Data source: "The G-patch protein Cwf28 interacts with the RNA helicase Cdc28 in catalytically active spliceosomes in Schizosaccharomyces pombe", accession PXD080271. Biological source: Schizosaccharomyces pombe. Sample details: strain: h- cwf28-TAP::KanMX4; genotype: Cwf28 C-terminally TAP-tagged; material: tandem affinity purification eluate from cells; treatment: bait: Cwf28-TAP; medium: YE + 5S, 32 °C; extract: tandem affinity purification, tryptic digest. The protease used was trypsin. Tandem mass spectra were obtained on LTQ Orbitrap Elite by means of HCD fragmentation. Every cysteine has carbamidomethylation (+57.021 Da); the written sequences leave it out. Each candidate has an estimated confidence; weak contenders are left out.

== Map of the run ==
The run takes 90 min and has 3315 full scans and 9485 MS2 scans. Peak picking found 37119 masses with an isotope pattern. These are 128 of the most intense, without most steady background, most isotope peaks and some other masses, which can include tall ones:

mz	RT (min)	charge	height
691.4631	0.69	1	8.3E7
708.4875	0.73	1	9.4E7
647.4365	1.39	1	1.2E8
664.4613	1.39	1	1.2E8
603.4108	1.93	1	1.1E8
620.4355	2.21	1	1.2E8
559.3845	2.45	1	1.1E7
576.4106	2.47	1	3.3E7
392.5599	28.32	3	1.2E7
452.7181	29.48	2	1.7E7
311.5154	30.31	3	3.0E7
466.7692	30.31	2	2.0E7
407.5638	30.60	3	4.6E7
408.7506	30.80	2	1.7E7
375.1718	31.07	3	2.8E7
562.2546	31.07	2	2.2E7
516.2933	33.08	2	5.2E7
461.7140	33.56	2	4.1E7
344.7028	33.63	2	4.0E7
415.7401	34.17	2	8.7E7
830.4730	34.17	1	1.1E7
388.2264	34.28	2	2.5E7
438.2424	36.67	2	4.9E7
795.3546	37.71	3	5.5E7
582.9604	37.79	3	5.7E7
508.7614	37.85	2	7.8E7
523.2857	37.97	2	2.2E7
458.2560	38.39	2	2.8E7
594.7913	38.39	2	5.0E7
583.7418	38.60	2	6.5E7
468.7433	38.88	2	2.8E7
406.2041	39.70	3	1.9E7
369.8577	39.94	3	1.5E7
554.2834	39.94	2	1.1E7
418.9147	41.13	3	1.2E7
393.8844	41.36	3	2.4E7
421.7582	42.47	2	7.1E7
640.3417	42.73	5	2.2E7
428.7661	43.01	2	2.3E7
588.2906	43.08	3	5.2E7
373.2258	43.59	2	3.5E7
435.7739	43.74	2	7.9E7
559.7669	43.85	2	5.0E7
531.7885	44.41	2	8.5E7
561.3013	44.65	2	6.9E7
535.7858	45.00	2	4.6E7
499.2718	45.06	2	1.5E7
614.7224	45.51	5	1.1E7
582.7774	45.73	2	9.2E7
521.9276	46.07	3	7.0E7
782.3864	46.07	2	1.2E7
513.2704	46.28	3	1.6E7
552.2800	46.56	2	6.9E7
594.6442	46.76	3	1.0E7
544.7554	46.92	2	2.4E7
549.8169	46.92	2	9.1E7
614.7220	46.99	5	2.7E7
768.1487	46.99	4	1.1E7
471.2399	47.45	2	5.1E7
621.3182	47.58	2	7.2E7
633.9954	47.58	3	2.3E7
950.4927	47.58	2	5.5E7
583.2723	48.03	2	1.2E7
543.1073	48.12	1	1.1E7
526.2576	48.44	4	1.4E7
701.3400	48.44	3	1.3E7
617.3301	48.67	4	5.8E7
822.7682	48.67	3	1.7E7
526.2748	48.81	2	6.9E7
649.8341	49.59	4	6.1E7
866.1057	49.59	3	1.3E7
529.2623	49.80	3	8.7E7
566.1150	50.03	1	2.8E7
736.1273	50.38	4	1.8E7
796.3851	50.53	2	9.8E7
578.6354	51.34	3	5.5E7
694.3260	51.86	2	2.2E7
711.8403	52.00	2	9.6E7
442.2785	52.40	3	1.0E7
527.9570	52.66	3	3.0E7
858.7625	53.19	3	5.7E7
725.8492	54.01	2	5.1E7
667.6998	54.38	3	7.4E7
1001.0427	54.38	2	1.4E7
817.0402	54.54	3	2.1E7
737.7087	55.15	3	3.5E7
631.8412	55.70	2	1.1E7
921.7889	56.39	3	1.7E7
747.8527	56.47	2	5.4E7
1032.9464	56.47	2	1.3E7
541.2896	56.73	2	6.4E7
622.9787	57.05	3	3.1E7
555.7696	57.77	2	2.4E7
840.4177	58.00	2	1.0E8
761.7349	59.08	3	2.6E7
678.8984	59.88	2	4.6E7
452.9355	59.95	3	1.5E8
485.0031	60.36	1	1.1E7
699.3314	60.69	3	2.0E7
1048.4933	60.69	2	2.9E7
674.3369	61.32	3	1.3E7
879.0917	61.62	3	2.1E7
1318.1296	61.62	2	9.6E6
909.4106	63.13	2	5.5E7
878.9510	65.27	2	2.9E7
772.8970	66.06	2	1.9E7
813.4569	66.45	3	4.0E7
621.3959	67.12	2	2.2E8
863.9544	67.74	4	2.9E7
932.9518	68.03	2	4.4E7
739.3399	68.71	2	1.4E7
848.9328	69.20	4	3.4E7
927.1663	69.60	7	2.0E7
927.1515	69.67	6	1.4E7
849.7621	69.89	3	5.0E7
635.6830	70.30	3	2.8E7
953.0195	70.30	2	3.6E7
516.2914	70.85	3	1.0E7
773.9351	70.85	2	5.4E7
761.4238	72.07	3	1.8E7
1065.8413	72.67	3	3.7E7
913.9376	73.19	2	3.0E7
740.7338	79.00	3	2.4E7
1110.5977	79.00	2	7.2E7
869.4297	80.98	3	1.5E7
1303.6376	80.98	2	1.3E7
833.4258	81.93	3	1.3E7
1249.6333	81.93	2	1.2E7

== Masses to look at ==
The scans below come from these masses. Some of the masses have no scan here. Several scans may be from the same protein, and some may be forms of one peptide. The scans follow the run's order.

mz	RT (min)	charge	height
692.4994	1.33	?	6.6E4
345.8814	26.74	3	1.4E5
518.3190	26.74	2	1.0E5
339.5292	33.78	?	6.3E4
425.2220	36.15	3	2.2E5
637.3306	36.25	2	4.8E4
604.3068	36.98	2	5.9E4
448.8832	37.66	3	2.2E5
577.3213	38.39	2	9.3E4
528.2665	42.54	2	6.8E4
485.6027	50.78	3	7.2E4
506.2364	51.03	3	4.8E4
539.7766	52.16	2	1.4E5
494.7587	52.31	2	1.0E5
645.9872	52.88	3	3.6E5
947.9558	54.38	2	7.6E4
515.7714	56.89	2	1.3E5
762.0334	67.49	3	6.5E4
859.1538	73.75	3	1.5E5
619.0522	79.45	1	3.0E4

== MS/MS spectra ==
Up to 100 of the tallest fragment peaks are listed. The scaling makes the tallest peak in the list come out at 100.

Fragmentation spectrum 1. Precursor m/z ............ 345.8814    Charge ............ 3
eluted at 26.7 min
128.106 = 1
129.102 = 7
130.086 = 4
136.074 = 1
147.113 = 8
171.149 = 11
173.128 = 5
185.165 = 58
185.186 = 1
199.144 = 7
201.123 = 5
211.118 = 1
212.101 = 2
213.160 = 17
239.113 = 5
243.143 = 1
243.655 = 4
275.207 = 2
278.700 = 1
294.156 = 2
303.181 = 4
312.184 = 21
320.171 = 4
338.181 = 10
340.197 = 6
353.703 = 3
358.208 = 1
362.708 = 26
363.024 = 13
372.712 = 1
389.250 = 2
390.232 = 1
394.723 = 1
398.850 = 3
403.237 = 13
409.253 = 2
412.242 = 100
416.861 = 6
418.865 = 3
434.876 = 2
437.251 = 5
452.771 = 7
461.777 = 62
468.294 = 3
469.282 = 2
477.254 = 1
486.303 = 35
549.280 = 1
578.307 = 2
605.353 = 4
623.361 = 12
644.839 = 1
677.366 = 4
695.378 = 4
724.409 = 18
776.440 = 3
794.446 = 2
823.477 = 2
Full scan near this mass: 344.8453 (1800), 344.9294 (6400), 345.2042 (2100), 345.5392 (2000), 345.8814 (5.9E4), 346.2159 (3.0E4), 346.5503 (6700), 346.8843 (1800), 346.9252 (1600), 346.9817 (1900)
Proposed peptides:
1) LVVTHPNKK (high)
From: RNA-binding post-transcriptional regulator cip1 (cip1, O42923)
Identified fragments:
- 129.102: y_1-18
- 130.086: y_1-17
- 147.113: y_1
- 171.149: internal-VV-28
- 173.128: internal-VT-28
- 185.165: a_2
- 199.144: internal-VV
- 201.123: internal-VT
- 211.118: internal-TH-28
- 212.101: internal-PN
- 213.160: b_2
- 239.113: internal-TH
- 243.143: internal-NK
- 243.655: y_4(2+)
- 275.207: y_2
- 312.184: y_5(2+)
- 320.171: internal-VTH-18
- 338.181: internal-VTH
- 340.197: internal-PNK
- 353.703: y_6-18(2+)
- 362.708: y_6(2+)
- 389.250: y_3
- 403.237: y_7-18(2+)
- 412.242: y_7(2+)
- 437.251: internal-VVTH
- 452.771: y_8-18(2+)
- 461.777: y_8(2+)
- 468.294: y_4-18
- 477.254: internal-HPNK
- 486.303: y_4
- 623.361: y_5
- 724.409: y_6
- 823.477: y_7

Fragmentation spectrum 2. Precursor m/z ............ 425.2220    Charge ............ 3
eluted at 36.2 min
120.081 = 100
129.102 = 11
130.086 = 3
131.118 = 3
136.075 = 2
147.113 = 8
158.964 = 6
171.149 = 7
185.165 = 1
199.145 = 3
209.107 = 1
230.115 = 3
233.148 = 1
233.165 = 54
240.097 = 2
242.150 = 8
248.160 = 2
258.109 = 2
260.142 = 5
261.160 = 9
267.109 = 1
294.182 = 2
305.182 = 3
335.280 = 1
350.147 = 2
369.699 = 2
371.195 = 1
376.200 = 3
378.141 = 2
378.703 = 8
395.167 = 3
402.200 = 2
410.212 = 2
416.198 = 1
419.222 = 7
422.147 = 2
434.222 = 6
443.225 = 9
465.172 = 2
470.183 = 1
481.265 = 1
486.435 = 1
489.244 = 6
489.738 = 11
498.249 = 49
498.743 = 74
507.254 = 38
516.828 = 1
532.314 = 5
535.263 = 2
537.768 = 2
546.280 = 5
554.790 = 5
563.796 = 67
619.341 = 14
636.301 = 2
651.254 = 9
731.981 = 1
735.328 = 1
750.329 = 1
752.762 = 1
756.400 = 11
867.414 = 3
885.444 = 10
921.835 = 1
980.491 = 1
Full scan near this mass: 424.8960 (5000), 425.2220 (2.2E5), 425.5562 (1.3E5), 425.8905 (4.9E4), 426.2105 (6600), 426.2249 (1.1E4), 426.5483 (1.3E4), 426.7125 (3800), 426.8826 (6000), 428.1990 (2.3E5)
Proposed peptides:
1) FLQEHSLNGTK (high)
From: RNA-binding post-transcriptional regulator cip1 (cip1, O42923)
Identified fragments:
- 120.081: imm(F)
- 129.102: y_1-18
- 130.086: y_1-17
- 147.113: y_1
- 230.115: internal-QE-28
- 233.165: a_2
- 240.097: internal-QE-18
- 242.150: internal-LQ
- 248.160: y_2
- 258.109: internal-QE
- 261.160: b_2
- 267.109: internal-EH
- 305.182: y_3
- 369.699: y_7-18(2+)
- 371.195: internal-LQE
- 376.200: y_10(3+)
- 378.703: y_7(2+)
- 395.167: internal-QEH
- 402.200: y_4-17
- 419.222: y_4
- 434.222: y_8-18(2+)
- 443.225: y_8(2+)
- 498.249: y_9-18(2+)
- 498.743: y_9-17(2+)
- 507.254: y_9(2+)
- 532.314: y_5
- 554.790: y_10-18(2+)
- 563.796: y_10(2+)
- 619.341: y_6
- 756.400: y_7
- 885.444: y_8

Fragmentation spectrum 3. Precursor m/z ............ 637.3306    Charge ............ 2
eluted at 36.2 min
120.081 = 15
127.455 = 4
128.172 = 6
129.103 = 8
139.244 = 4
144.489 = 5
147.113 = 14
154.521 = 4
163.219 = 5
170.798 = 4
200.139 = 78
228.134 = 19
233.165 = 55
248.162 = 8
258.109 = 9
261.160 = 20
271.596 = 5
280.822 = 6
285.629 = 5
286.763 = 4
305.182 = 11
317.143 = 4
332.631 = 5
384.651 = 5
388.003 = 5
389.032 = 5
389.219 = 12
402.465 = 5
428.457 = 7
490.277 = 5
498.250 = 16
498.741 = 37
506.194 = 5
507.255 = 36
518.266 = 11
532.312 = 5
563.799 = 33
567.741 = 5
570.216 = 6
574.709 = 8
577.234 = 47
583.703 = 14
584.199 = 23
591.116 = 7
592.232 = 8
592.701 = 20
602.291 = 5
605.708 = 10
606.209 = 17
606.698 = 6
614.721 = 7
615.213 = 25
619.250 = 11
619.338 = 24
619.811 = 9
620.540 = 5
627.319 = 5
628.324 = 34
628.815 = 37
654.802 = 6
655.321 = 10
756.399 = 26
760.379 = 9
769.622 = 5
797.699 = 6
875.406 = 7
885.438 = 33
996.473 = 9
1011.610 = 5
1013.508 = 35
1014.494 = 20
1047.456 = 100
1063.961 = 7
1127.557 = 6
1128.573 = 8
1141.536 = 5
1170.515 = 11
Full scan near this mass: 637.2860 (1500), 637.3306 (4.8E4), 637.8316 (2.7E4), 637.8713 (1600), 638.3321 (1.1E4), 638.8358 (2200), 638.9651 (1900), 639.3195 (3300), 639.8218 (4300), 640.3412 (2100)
The same neutral mass as scan 2, in a different charge state and at about the same time. The peaks in common include that scan's y_2, y_3, y_5, y_6, y_7, y_8, y_9(2+) and y_10(2+).
Proposed peptides:
1) FLQEHSLNGTK (high)
From: RNA-binding post-transcriptional regulator cip1 (cip1, O42923)
Identified fragments:
- 120.081: imm(F)
- 129.103: y_1-18
- 147.113: y_1
- 200.139: internal-LN-28
- 228.134: internal-LN
- 233.165: a_2
- 248.162: y_2
- 258.109: internal-QE
- 261.160: b_2
- 305.182: y_3
- 389.219: b_3
- 498.250: y_9-18(2+)
- 498.741: y_9-17(2+)
- 507.255: y_9(2+)
- 518.266: b_4
- 532.312: y_5
- 563.799: y_10(2+)
- 619.338: y_6
- 628.324: prec-18(2+)
- 628.815: prec-17(2+)
- 655.321: b_5
- 756.399: y_7
- 885.438: y_8
- 996.473: y_9-17
- 1013.508: y_9
- 1127.557: b_10

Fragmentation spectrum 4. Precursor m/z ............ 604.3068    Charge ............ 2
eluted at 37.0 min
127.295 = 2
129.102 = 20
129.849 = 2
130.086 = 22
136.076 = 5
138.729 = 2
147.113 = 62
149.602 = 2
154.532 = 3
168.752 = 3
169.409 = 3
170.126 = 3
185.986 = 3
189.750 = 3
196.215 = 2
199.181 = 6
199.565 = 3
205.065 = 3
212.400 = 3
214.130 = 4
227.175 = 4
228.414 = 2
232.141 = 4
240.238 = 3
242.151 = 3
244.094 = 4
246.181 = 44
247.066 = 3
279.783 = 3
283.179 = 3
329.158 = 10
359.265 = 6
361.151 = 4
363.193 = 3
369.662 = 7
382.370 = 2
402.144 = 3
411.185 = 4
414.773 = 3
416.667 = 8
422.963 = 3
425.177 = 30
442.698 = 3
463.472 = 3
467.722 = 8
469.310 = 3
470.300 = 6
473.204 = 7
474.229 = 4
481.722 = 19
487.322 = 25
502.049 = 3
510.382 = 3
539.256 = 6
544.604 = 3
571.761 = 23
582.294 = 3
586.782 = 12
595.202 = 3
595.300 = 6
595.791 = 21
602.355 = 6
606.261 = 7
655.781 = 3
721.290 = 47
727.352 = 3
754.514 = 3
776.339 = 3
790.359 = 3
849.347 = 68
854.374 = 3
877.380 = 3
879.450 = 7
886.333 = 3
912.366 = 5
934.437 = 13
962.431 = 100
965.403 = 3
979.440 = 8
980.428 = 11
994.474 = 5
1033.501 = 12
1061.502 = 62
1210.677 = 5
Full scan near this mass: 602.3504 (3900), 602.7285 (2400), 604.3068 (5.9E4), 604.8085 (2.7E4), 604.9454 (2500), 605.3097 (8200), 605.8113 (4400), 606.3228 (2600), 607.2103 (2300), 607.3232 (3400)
Proposed peptides:
1) GRDNYDQLVK (high)
From: Casein kinase II subunit alpha (cka1, P40231)
Identified fragments:
- 129.102: y_1-18
- 130.086: y_1-17
- 136.076: imm(Y)
- 147.113: y_1
- 214.130: b_2
- 242.151: internal-QL
- 244.094: internal-DQ
- 246.181: y_2
- 329.158: b_3
- 359.265: y_3
- 361.151: b_6(2+)
- 416.667: b_7-17(2+)
- 425.177: b_7(2+)
- 469.310: y_4-18
- 470.300: y_4-17
- 473.204: b_8-17(2+)
- 481.722: b_8(2+)
- 487.322: y_4
- 595.300: prec-18(2+)
- 595.791: prec-17(2+)
- 602.355: y_5
- 606.261: b_5
- 721.290: b_6
- 849.347: b_7
- 879.450: y_7
- 934.437: a_8
- 962.431: b_8
- 994.474: y_8
- 1033.501: a_9
- 1061.502: b_9

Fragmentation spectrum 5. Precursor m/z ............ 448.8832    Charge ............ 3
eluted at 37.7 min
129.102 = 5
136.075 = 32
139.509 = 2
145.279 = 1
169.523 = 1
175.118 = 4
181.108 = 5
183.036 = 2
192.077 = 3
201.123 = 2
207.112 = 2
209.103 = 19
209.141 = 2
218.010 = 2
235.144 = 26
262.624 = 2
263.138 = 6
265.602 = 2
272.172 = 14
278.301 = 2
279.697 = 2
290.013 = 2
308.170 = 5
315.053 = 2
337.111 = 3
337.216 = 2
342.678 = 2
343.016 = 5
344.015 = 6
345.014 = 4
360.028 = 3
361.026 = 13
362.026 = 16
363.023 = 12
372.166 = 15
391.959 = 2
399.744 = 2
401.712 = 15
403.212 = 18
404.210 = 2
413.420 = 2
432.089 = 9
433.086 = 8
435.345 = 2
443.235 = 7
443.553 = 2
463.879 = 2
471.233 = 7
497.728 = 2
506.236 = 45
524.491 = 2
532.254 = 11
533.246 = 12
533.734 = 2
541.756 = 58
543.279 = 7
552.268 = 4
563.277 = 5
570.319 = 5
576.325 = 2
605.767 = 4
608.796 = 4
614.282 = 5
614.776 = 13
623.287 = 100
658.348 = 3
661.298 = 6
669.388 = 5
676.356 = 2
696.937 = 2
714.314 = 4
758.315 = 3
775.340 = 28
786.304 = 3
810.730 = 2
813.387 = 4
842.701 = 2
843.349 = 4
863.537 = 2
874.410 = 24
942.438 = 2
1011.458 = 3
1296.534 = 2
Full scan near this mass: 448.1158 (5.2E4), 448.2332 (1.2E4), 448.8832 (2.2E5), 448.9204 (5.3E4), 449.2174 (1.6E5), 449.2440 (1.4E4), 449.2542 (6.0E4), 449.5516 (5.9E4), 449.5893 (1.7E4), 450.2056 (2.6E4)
Proposed peptides:
1) VYAHVNEEMPR (high)
From: Casein kinase II subunit alpha (cka1, P40231)
Identified fragments:
- 136.075: imm(Y)
- 175.118: y_1
- 181.108: internal-AH-28
- 209.103: internal-AH
- 235.144: a_2
- 263.138: b_2
- 272.172: y_2
- 308.170: internal-AHV
- 342.678: b_6(2+)
- 372.166: internal-YAH
- 403.212: y_3
- 471.233: b_4
- 497.728: y_8-17(2+)
- 506.236: y_8(2+)
- 532.254: y_4
- 533.246: y_9-17(2+)
- 541.756: y_9(2+)
- 614.282: y_10-18(2+)
- 614.776: y_10-17(2+)
- 623.287: y_10(2+)
- 661.298: y_5
- 758.315: y_6-17
- 775.340: y_6
- 813.387: b_7
- 874.410: y_7
- 942.438: b_8
- 1011.458: y_8

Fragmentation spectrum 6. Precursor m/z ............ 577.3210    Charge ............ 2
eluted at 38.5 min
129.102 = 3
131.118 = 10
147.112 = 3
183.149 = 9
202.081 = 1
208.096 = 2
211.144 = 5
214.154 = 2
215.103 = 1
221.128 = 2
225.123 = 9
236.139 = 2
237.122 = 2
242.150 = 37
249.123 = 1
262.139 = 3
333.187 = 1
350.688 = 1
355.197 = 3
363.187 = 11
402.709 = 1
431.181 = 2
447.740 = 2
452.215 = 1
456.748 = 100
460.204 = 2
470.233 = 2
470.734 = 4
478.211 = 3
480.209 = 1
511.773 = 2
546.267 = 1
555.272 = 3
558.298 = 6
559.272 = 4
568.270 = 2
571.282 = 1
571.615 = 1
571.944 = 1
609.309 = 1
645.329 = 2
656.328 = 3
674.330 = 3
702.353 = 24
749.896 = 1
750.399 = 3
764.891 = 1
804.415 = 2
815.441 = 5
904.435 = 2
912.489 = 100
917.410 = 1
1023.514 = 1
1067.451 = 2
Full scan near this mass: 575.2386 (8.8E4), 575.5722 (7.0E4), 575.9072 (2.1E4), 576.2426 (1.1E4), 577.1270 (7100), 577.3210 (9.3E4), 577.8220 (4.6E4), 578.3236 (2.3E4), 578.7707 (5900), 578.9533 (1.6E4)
Proposed peptides:
1) LQPIGSPQASR (high)
From: RNA-binding post-transcriptional regulator cip1 (cip1, O42923)
Identified fragments:
- 183.149: internal-PI-28
- 211.144: internal-PI
- 214.154: a_2
- 225.123: b_2-17
- 242.150: b_2
- 333.187: y_3
- 355.197: internal-PIGS
- 447.740: y_9-18(2+)
- 456.748: y_9(2+)
- 511.773: y_10-18(2+)
- 558.298: y_5
- 645.329: y_6
- 702.353: y_7
- 804.415: b_8-17
- 815.441: y_8
- 912.489: y_9
- 1023.514: y_10-17

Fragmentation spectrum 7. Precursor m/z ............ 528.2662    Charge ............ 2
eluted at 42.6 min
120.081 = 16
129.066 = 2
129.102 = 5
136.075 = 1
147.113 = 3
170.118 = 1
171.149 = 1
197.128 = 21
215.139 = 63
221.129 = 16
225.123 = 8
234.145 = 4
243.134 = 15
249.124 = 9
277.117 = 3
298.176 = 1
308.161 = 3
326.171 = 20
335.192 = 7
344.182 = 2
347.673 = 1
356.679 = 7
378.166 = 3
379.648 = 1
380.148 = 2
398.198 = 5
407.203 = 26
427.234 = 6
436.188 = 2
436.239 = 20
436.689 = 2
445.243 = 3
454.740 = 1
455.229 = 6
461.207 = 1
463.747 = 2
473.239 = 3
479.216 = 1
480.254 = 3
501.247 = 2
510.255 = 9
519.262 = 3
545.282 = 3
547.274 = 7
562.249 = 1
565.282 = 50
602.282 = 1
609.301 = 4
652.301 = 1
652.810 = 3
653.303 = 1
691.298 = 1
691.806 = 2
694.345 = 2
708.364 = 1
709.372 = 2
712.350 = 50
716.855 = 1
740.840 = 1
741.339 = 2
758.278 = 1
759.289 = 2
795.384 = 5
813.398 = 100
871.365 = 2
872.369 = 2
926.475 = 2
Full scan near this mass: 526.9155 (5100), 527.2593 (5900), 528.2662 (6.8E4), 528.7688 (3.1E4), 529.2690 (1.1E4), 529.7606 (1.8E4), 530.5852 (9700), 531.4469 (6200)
Proposed peptides:
1) EITFETTSK (high)
From: RNA-binding post-transcriptional regulator cip1 (cip1, O42923)
Identified fragments:
- 120.081: imm(F)
- 129.102: y_1-18
- 147.113: y_1
- 215.139: a_2
- 221.129: internal-TF-28
- 225.123: b_2-18
- 234.145: y_2
- 243.134: b_2
- 249.124: internal-TF
- 277.117: internal-FE
- 326.171: b_3-18
- 335.192: y_3
- 344.182: b_3
- 347.673: y_6-18(2+)
- 356.679: y_6(2+)
- 378.166: internal-TFE
- 398.198: y_7-18(2+)
- 407.203: y_7(2+)
- 436.239: y_4
- 454.740: y_8-18(2+)
- 455.229: y_8-17(2+)
- 463.747: y_8(2+)
- 473.239: b_4-18
- 479.216: internal-TFET
- 519.262: prec-18(2+)
- 547.274: y_5-18
- 565.282: y_5
- 602.282: b_5-18
- 694.345: y_6-18
- 712.350: y_6
- 795.384: y_7-18
- 813.398: y_7
- 926.475: y_8

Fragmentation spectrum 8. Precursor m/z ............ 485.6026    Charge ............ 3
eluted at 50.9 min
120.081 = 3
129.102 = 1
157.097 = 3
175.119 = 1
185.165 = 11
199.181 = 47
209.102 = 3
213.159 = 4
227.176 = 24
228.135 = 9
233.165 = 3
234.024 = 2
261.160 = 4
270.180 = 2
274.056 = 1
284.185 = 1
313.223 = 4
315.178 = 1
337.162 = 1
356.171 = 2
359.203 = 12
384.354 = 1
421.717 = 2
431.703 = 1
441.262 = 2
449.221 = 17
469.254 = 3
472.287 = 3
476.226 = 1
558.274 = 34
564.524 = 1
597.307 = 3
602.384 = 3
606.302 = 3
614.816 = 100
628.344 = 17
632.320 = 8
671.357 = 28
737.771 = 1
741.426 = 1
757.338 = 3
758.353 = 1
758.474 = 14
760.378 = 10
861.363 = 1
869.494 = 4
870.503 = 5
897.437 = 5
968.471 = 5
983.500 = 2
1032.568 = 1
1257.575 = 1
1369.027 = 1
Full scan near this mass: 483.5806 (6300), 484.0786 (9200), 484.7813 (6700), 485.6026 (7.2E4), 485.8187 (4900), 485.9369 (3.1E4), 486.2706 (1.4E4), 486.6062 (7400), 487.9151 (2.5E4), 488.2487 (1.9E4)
Proposed peptides:
1) LLLFAHQCIPSR (high)
From: RNA-binding post-transcriptional regulator cip1 (cip1, O42923)
Identified fragments:
- 120.081: imm(F)
- 175.119: y_1
- 199.181: a_2
- 209.102: internal-AH
- 227.176: b_2
- 228.135: y_4-17(2+)
- 233.165: internal-LF-28
- 261.160: internal-LF
- 337.162: internal-AHQ
- 356.171: internal-FAH
- 359.203: y_3
- 449.221: y_7(2+)
- 469.254: internal-LFAH
- 472.287: y_4
- 476.226: y_8-17(2+)
- 558.274: y_9(2+)
- 606.302: y_10-17(2+)
- 614.816: y_10(2+)
- 632.320: y_5
- 671.357: y_11(2+)
- 760.378: y_6
- 897.437: y_7
- 968.471: y_8

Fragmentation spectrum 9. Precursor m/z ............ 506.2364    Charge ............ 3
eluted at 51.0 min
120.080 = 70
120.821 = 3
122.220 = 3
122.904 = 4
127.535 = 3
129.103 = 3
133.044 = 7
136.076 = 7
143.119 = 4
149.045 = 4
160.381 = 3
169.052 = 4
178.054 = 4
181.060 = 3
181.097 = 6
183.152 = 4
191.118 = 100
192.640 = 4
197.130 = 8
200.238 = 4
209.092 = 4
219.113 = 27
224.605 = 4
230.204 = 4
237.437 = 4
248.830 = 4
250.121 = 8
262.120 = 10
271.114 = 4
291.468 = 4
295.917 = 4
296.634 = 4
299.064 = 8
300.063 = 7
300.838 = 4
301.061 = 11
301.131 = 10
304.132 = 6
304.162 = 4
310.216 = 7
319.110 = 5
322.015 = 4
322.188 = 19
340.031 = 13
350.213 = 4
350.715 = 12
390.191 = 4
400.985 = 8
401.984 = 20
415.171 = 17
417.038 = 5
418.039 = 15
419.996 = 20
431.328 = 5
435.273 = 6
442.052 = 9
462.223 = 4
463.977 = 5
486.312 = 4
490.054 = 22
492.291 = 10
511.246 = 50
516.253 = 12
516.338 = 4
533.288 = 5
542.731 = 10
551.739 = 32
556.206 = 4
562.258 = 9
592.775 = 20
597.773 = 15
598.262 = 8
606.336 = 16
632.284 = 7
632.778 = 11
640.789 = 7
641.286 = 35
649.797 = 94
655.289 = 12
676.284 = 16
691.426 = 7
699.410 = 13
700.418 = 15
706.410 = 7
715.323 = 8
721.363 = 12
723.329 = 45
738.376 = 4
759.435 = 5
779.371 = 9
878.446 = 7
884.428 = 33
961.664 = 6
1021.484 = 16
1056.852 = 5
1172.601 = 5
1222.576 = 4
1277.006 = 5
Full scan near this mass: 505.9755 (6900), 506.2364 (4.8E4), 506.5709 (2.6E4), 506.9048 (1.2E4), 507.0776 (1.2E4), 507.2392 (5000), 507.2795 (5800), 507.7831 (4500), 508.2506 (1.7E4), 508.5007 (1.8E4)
Proposed peptides:
1) AFNYHYDNGIFR (high)
From: RNA-binding post-transcriptional regulator cip1 (cip1, O42923)
Identified fragments:
- 120.080: imm(F)
- 136.076: imm(Y)
- 191.118: a_2
- 219.113: b_2
- 262.120: internal-FN
- 301.131: internal-YH
- 322.188: y_2
- 415.171: internal-NYH
- 435.273: y_3
- 492.291: y_4
- 511.246: y_8(2+)
- 592.775: y_9(2+)
- 598.262: b_10(2+)
- 606.336: y_5
- 640.789: y_10-18(2+)
- 641.286: y_10-17(2+)
- 649.797: y_10(2+)
- 721.363: y_6
- 723.329: y_11(2+)
- 884.428: y_7
- 1021.484: y_8

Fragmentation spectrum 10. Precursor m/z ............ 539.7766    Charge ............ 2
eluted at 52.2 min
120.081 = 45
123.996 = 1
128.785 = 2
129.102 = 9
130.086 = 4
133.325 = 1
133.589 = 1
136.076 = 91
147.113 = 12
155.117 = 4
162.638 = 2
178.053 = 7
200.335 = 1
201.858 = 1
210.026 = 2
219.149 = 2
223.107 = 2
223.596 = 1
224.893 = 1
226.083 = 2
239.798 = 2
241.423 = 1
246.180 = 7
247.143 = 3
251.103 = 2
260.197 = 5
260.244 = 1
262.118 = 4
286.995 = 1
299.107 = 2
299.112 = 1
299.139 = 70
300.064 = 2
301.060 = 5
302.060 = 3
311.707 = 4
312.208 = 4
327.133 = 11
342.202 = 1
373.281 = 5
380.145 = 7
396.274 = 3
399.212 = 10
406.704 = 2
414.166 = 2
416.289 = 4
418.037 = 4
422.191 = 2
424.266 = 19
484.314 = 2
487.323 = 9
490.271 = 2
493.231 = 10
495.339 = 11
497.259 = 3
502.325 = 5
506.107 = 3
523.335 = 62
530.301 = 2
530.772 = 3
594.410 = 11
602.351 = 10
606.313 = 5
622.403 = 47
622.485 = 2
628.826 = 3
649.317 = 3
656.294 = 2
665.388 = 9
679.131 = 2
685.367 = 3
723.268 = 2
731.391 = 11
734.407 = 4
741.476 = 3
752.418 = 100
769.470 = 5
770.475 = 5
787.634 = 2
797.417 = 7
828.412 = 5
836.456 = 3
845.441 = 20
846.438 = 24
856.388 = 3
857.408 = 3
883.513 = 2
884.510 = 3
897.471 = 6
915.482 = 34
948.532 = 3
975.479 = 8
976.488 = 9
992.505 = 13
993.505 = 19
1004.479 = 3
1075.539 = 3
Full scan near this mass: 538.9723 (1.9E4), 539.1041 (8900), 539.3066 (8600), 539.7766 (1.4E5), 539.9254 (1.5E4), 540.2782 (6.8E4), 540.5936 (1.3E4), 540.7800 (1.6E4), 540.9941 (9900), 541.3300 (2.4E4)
Proposed peptides:
1) YYSYELLK (high)
From: Casein kinase II subunit alpha (cka1, P40231)
Identified fragments:
- 129.102: y_1-18
- 130.086: y_1-17
- 136.076: imm(Y)
- 147.113: y_1
- 223.107: internal-YS-28
- 251.103: internal-YS
- 260.197: y_2
- 299.139: a_2
- 327.133: b_2
- 373.281: y_3
- 380.145: internal-SYE
- 414.166: b_3
- 484.314: y_4-18
- 493.231: internal-SYEL
- 502.325: y_4
- 530.772: prec-18(2+)
- 665.388: y_5
- 734.407: y_6-18
- 752.418: y_6
- 897.471: y_7-18
- 915.482: y_7
Further peaks fit a co-eluting peptide: RGPLVVFNEDAGIVK [z=3] - y_2 246.180, y_4 416.289, b_4 424.266, y_5 487.323, b_5 523.335, y_6 602.351, b_6 622.403, y_7 731.391, b_7 769.470, y_8 845.441, b_8 883.513, y_9 992.505

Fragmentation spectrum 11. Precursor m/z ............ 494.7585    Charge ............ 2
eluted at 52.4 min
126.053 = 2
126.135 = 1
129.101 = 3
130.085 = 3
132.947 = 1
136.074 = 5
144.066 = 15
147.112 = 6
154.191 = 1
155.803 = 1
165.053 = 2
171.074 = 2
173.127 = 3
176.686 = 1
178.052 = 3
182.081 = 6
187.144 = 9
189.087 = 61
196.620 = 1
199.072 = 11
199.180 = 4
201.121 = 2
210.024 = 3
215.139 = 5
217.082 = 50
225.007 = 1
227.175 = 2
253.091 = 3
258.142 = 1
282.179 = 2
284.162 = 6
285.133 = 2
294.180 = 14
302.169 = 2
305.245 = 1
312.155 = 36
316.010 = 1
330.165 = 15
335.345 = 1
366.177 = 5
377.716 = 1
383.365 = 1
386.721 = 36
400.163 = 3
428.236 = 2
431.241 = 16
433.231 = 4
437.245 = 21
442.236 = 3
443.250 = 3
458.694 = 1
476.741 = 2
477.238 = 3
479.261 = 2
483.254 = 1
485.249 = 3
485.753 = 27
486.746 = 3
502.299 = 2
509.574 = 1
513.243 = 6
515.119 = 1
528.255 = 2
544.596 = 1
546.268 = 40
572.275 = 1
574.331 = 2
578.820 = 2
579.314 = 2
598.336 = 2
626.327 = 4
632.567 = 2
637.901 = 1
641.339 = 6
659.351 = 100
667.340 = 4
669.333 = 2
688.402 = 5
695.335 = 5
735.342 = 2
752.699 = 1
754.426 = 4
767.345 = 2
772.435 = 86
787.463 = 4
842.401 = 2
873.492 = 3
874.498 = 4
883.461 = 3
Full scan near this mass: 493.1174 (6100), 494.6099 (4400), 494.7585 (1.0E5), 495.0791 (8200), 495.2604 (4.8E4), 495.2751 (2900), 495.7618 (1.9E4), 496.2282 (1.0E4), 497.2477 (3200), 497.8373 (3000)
Proposed peptides:
1) DTLLDHFK (high)
From: RNA-binding post-transcriptional regulator cip1 (cip1, O42923)
Identified fragments:
- 129.101: y_1-18
- 130.085: y_1-17
- 147.112: y_1
- 187.144: internal-TL-28
- 189.087: a_2
- 199.072: b_2-18
- 199.180: internal-LL-28
- 215.139: internal-TL
- 217.082: b_2
- 227.175: internal-LL
- 253.091: internal-DH
- 285.133: internal-HF
- 294.180: y_2
- 302.169: a_3
- 312.155: b_3-18
- 330.165: b_3
- 366.177: internal-LDH
- 377.716: y_6-18(2+)
- 386.721: y_6(2+)
- 400.163: internal-DHF
- 428.236: y_7-18(2+)
- 431.241: y_3
- 437.245: y_7(2+)
- 443.250: b_4
- 479.261: internal-LLDH
- 485.753: prec-18(2+)
- 513.243: internal-LDHF
- 528.255: y_4-18
- 546.268: y_4
- 641.339: y_5-18
- 659.351: y_5
- 667.340: a_6
- 695.335: b_6
- 754.426: y_6-18
- 772.435: y_6
- 842.401: b_7

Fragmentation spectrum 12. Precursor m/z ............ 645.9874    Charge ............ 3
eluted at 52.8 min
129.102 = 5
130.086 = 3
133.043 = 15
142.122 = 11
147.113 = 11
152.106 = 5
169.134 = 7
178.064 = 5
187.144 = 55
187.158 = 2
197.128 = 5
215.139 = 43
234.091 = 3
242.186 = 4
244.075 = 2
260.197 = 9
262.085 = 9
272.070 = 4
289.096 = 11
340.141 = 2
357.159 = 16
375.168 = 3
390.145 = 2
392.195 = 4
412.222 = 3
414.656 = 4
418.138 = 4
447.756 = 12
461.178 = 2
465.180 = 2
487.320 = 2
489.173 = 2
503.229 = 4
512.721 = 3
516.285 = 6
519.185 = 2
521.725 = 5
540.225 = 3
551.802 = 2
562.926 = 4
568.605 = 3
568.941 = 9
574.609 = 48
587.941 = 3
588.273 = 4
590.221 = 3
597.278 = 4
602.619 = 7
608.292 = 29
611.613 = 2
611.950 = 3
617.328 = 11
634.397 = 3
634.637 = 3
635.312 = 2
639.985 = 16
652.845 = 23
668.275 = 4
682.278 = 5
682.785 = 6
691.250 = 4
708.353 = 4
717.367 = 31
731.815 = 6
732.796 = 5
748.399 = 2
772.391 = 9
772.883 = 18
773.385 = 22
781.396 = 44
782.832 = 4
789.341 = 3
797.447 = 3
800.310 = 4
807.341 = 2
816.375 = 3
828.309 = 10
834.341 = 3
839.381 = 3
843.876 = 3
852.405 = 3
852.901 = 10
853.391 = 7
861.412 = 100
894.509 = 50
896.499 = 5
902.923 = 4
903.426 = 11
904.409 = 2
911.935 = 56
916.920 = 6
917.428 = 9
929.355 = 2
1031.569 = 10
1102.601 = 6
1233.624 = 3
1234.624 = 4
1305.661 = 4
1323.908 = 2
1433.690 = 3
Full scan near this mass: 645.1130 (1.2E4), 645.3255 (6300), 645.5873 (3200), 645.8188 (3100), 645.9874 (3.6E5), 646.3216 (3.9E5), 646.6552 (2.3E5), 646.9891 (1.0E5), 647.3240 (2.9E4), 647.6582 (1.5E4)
Proposed peptides:
1) LTCQEAMAHPYFQVLK (high)
From: Casein kinase II subunit alpha (cka1, P40231)
Identified fragments:
- 129.102: y_1-18
- 130.086: y_1-17
- 133.043: imm(C(cam))
- 147.113: y_1
- 187.144: a_2
- 197.128: b_2-18
- 215.139: b_2
- 234.091: internal-TC-28
- 242.186: y_2-18
- 244.075: internal-TC-18
- 260.197: y_2
- 262.085: internal-TC
- 289.096: internal-CQ
- 357.159: b_3-18
- 375.168: b_3
- 390.145: internal-TCQ
- 418.138: internal-CQE
- 447.756: y_7(2+)
- 487.320: y_4
- 489.173: internal-CQEA
- 503.229: b_4
- 512.721: b_9-18(2+)
- 516.285: y_8(2+)
- 519.185: internal-TCQE
- 521.725: b_9(2+)
- 551.802: y_9(2+)
- 574.609: y_14(3+)
- 608.292: y_15(3+)
- 617.328: y_10(2+)
- 634.397: y_5
- 639.985: prec-18(3+)
- 652.845: y_11(2+)
- 708.353: y_12-18(2+)
- 717.367: y_12(2+)
- 748.399: internal-PYFQVL
- 772.391: y_13-18(2+)
- 772.883: y_13-17(2+)
- 773.385: y_13-17(2+) M+1
- 781.396: y_13(2+)
- 789.341: b_13(2+)
- 797.447: y_6
- 834.341: b_7
- 852.405: y_14-18(2+)
- 852.901: y_14-17(2+)
- 861.412: y_14(2+)
- 894.509: y_7
- 902.923: y_15-18(2+)
- 903.426: y_15-17(2+)
- 911.935: y_15(2+)
- 1031.569: y_8
- 1102.601: y_9

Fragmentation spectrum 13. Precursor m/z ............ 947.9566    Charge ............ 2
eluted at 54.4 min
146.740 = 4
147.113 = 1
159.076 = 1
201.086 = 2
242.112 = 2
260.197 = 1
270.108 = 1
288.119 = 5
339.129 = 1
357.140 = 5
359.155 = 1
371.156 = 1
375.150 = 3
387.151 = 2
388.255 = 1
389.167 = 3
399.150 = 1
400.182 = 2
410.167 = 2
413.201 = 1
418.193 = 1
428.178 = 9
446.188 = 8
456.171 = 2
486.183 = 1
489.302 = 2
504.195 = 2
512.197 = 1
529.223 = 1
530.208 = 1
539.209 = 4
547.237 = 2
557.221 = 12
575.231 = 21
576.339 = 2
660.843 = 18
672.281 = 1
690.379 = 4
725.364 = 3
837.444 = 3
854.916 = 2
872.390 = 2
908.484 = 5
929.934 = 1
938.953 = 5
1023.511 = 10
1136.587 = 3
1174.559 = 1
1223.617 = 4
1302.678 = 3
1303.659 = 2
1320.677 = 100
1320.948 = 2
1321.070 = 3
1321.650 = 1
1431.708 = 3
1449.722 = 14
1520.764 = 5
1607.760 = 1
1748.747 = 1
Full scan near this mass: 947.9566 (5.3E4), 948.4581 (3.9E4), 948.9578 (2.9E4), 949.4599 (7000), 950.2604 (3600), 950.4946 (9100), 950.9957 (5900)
Proposed peptides:
1) ADTSAEPSLDAFNSTQIK (high)
From: RNA-binding post-transcriptional regulator cip1 (cip1, O42923)
Identified fragments:
- 147.113: y_1
- 159.076: a_2
- 201.086: internal-AE
- 260.197: y_2
- 270.108: b_3-18
- 288.119: b_3
- 357.140: b_4-18
- 375.150: b_4
- 388.255: y_3
- 389.167: internal-TSAE
- 413.201: internal-PSLD
- 418.193: a_5
- 428.178: b_5-18
- 446.188: b_5
- 489.302: y_4
- 547.237: a_6
- 557.221: b_6-18
- 575.231: b_6
- 576.339: y_5
- 660.843: y_12(2+)
- 672.281: b_7
- 690.379: y_6
- 725.364: y_13(2+)
- 837.444: y_7
- 854.916: y_16(2+)
- 872.390: b_9
- 908.484: y_8
- 938.953: prec-18(2+)
- 1023.511: y_9
- 1136.587: y_10
- 1223.617: y_11
- 1302.678: y_12-18
- 1303.659: y_12-17
- 1320.677: y_12
- 1431.708: y_13-18
- 1449.722: y_13
- 1520.764: y_14

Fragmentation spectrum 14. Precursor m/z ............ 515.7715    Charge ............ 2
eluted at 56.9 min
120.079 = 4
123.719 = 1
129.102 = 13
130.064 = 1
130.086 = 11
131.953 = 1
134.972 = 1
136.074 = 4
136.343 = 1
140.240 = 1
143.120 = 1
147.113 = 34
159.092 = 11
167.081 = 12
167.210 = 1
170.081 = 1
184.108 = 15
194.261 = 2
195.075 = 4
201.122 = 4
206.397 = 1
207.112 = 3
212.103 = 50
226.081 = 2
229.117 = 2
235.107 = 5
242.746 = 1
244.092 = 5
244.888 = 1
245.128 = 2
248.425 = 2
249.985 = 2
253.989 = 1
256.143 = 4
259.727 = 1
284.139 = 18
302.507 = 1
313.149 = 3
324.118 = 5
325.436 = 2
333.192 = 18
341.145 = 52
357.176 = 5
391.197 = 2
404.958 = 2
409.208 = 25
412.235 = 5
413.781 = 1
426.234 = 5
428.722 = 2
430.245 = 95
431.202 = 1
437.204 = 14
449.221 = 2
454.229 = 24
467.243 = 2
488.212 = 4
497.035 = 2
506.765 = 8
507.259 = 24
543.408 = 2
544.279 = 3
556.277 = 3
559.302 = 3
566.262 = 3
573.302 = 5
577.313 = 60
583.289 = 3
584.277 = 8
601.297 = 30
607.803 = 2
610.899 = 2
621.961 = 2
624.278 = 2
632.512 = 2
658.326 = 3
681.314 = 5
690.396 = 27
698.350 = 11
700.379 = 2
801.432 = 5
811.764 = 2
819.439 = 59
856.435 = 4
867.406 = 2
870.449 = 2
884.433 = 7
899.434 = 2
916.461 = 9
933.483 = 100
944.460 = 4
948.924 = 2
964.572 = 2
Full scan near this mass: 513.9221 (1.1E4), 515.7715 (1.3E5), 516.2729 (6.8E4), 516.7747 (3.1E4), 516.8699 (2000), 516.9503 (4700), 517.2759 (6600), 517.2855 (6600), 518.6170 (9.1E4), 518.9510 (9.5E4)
Proposed peptides:
1) PNEIFPWK (high)
From: RNA-binding post-transcriptional regulator cip1 (cip1, O42923)
Identified fragments:
- 120.079: imm(F)
- 129.102: y_1-18
- 130.086: y_1-17
- 147.113: y_1
- 159.092: imm(W)
- 184.108: a_2
- 195.075: b_2-17
- 212.103: b_2
- 226.081: internal-NE-18
- 244.092: internal-NE
- 245.128: internal-FP
- 256.143: internal-PW-28
- 284.139: internal-PW
- 313.149: a_3
- 324.118: b_3-17
- 333.192: y_2
- 341.145: b_3
- 357.176: internal-NEI
- 412.235: y_3-18
- 426.234: a_4
- 430.245: y_3
- 437.204: b_4-17
- 454.229: b_4
- 467.243: y_7(2+)
- 506.765: prec-18(2+)
- 507.259: prec-17(2+)
- 559.302: y_4-18
- 573.302: a_5
- 577.313: y_4
- 583.289: b_5-18
- 584.277: b_5-17
- 601.297: b_5
- 690.396: y_5
- 698.350: b_6
- 801.432: y_6-18
- 819.439: y_6
- 856.435: a_7
- 867.406: b_7-17
- 884.433: b_7
- 916.461: y_7-17
- 933.483: y_7

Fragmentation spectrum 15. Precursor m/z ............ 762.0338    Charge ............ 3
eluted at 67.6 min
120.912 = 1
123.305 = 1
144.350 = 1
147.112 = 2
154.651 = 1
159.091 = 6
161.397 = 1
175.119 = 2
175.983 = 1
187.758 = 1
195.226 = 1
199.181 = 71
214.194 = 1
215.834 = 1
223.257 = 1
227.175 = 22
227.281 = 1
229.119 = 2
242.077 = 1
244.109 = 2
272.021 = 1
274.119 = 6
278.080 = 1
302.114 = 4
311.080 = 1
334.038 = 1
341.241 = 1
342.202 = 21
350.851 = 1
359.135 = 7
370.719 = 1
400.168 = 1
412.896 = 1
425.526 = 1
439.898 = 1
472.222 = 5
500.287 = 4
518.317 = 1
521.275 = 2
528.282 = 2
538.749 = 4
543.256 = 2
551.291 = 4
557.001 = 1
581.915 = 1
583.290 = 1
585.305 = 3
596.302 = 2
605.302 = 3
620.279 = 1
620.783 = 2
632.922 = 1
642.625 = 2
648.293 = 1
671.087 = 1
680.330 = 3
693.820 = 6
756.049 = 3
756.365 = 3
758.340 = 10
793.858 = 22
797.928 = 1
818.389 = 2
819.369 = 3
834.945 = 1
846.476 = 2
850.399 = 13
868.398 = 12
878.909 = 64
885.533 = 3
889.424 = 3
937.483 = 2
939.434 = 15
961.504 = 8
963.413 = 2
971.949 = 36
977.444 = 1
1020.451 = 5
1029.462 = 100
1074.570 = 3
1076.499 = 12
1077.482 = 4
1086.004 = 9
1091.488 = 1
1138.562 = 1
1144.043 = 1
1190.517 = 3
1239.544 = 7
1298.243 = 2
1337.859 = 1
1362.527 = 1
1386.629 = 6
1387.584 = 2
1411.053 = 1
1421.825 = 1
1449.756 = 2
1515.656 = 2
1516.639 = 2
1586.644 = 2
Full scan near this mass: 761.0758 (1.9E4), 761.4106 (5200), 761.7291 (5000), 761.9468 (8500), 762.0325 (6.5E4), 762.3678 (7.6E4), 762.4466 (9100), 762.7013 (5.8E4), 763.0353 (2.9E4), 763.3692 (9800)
Proposed peptides:
1) LIDWGLAEFYHAGMEYNVR (high)
From: Casein kinase II subunit alpha (cka1, P40231)
Identified fragments:
- 159.091: imm(W)
- 175.119: y_1
- 199.181: a_2
- 227.175: b_2
- 229.119: internal-ID
- 244.109: internal-WG
- 274.119: internal-DW-28
- 302.114: internal-DW
- 342.202: b_3
- 359.135: internal-DWG
- 472.222: internal-IDWG
- 500.287: a_4
- 528.282: b_4
- 538.749: y_9(2+)
- 551.291: y_4
- 585.305: b_5
- 620.279: y_10(2+)
- 680.330: y_5
- 693.820: y_11(2+)
- 756.365: prec-17(3+)
- 758.340: y_12(2+)
- 793.858: y_13(2+)
- 850.399: y_14(2+)
- 868.398: y_7
- 878.909: y_15(2+)
- 939.434: y_8
- 971.949: y_16(2+)
- 1020.451: y_17-18(2+)
- 1029.462: y_17(2+)
- 1076.499: y_9
- 1077.482: y_18-17(2+)
- 1086.004: y_18(2+)
- 1239.544: y_10
- 1386.629: y_11
- 1515.656: y_12

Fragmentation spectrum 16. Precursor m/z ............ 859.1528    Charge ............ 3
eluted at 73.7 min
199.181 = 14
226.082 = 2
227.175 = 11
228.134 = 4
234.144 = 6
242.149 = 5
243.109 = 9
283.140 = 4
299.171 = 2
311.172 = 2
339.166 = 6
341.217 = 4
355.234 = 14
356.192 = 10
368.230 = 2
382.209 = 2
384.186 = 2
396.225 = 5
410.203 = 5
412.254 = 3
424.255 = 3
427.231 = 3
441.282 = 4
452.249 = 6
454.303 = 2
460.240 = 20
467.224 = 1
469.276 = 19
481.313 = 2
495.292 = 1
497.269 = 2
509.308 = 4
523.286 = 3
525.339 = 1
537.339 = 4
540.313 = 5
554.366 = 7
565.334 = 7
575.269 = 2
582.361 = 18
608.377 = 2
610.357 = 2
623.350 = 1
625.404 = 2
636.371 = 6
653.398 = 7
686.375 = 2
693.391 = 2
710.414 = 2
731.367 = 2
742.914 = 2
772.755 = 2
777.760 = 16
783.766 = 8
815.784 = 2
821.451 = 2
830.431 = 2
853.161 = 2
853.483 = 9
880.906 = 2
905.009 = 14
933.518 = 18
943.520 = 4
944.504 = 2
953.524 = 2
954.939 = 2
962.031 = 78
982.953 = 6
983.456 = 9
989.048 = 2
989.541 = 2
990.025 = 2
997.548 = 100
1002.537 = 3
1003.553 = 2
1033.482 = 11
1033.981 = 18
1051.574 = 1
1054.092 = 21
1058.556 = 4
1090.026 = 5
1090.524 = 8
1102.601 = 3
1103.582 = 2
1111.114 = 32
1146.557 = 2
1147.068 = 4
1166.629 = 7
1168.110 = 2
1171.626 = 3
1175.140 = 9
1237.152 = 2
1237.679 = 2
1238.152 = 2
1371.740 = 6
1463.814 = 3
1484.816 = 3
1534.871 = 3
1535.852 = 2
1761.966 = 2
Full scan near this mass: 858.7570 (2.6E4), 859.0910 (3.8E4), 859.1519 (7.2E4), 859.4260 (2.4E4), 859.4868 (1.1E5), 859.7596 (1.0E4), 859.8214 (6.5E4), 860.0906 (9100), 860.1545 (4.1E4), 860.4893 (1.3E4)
Proposed peptides:
1) ILQNLAGGPNIISLLDIVRDPESK (high)
From: Casein kinase II subunit alpha (cka1, P40231)
Identified fragments:
- 199.181: a_2
- 227.175: b_2
- 228.134: internal-NL
- 234.144: y_2
- 242.149: internal-LQ
- 243.109: internal-QN
- 299.171: internal-NLA
- 341.217: internal-NII
- 355.234: b_3
- 356.192: internal-LQN
- 382.209: internal-GPNI
- 427.231: internal-QNLA
- 441.282: a_4
- 452.249: b_4-17
- 460.240: y_4
- 469.276: b_4
- 554.366: a_5
- 565.334: b_5-17
- 575.269: y_5
- 582.361: b_5
- 625.404: a_6
- 636.371: b_6-17
- 653.398: b_6
- 686.375: y_12(2+)
- 693.391: b_7-17
- 710.414: b_7
- 731.367: y_6
- 742.914: y_13(2+)
- 783.766: y_22(3+)
- 830.431: y_7
- 853.483: prec-17(3+)
- 905.009: y_16(2+)
- 933.518: y_17(2+)
- 943.520: y_8
- 953.524: y_18-17(2+)
- 962.031: y_18(2+)
- 997.548: y_19(2+)
- 1054.092: y_20(2+)
- 1058.556: y_9
- 1102.601: y_21-17(2+)
- 1111.114: y_21(2+)
- 1166.629: y_22-17(2+)
- 1171.626: y_10
- 1175.140: y_22(2+)
- 1371.740: y_12
Further peaks fit a co-eluting peptide: GPQLITGFSAEEGVHYQNETIQR [z=3] - b_3 283.140, b_4 396.225, b_5 509.308, b_6 610.357

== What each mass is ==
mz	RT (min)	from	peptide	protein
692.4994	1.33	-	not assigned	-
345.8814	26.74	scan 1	LVVTHPNKK	cip1
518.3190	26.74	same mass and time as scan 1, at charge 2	LVVTHPNKK	cip1
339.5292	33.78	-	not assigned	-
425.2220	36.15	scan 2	FLQEHSLNGTK	cip1
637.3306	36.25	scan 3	FLQEHSLNGTK	cip1
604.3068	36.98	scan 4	GRDNYDQLVK	cka1
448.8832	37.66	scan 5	VYAHVNEEMPR	cka1
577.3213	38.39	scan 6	LQPIGSPQASR	cip1
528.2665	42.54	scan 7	EITFETTSK	cip1
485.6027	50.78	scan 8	LLLFAHQCIPSR	cip1
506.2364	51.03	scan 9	AFNYHYDNGIFR	cip1
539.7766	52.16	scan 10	YYSYELLK	cka1
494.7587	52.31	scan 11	DTLLDHFK	cip1
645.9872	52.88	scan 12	LTCQEAMAHPYFQVLK	cka1
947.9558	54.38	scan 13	ADTSAEPSLDAFNSTQIK	cip1
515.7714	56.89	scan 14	PNEIFPWK	cip1
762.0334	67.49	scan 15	LIDWGLAEFYHAGMEYNVR	cka1
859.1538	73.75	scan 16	ILQNLAGGPNIISLLDIVRDPESK	cka1
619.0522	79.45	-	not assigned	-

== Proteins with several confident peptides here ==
- Scans 1, 2, 3, 6, 7, 8, 9, 11, 13 and 14: 9 peptides of RNA-binding post-transcriptional regulator cip1 (cip1, O42923). These scans cover residues 2-9, 44-54, 164-181, 216-223, 232-243, 332-352, 382-390 and 416-426 of its 490 residues.
- Scans 4, 5, 10, 12, 15 and 16: 6 peptides of Casein kinase II subunit alpha (cka1, P40231). These scans cover residues 15-25, 88-111, 139-146, 177-195, 239-248 and 317-332 of its 332 residues.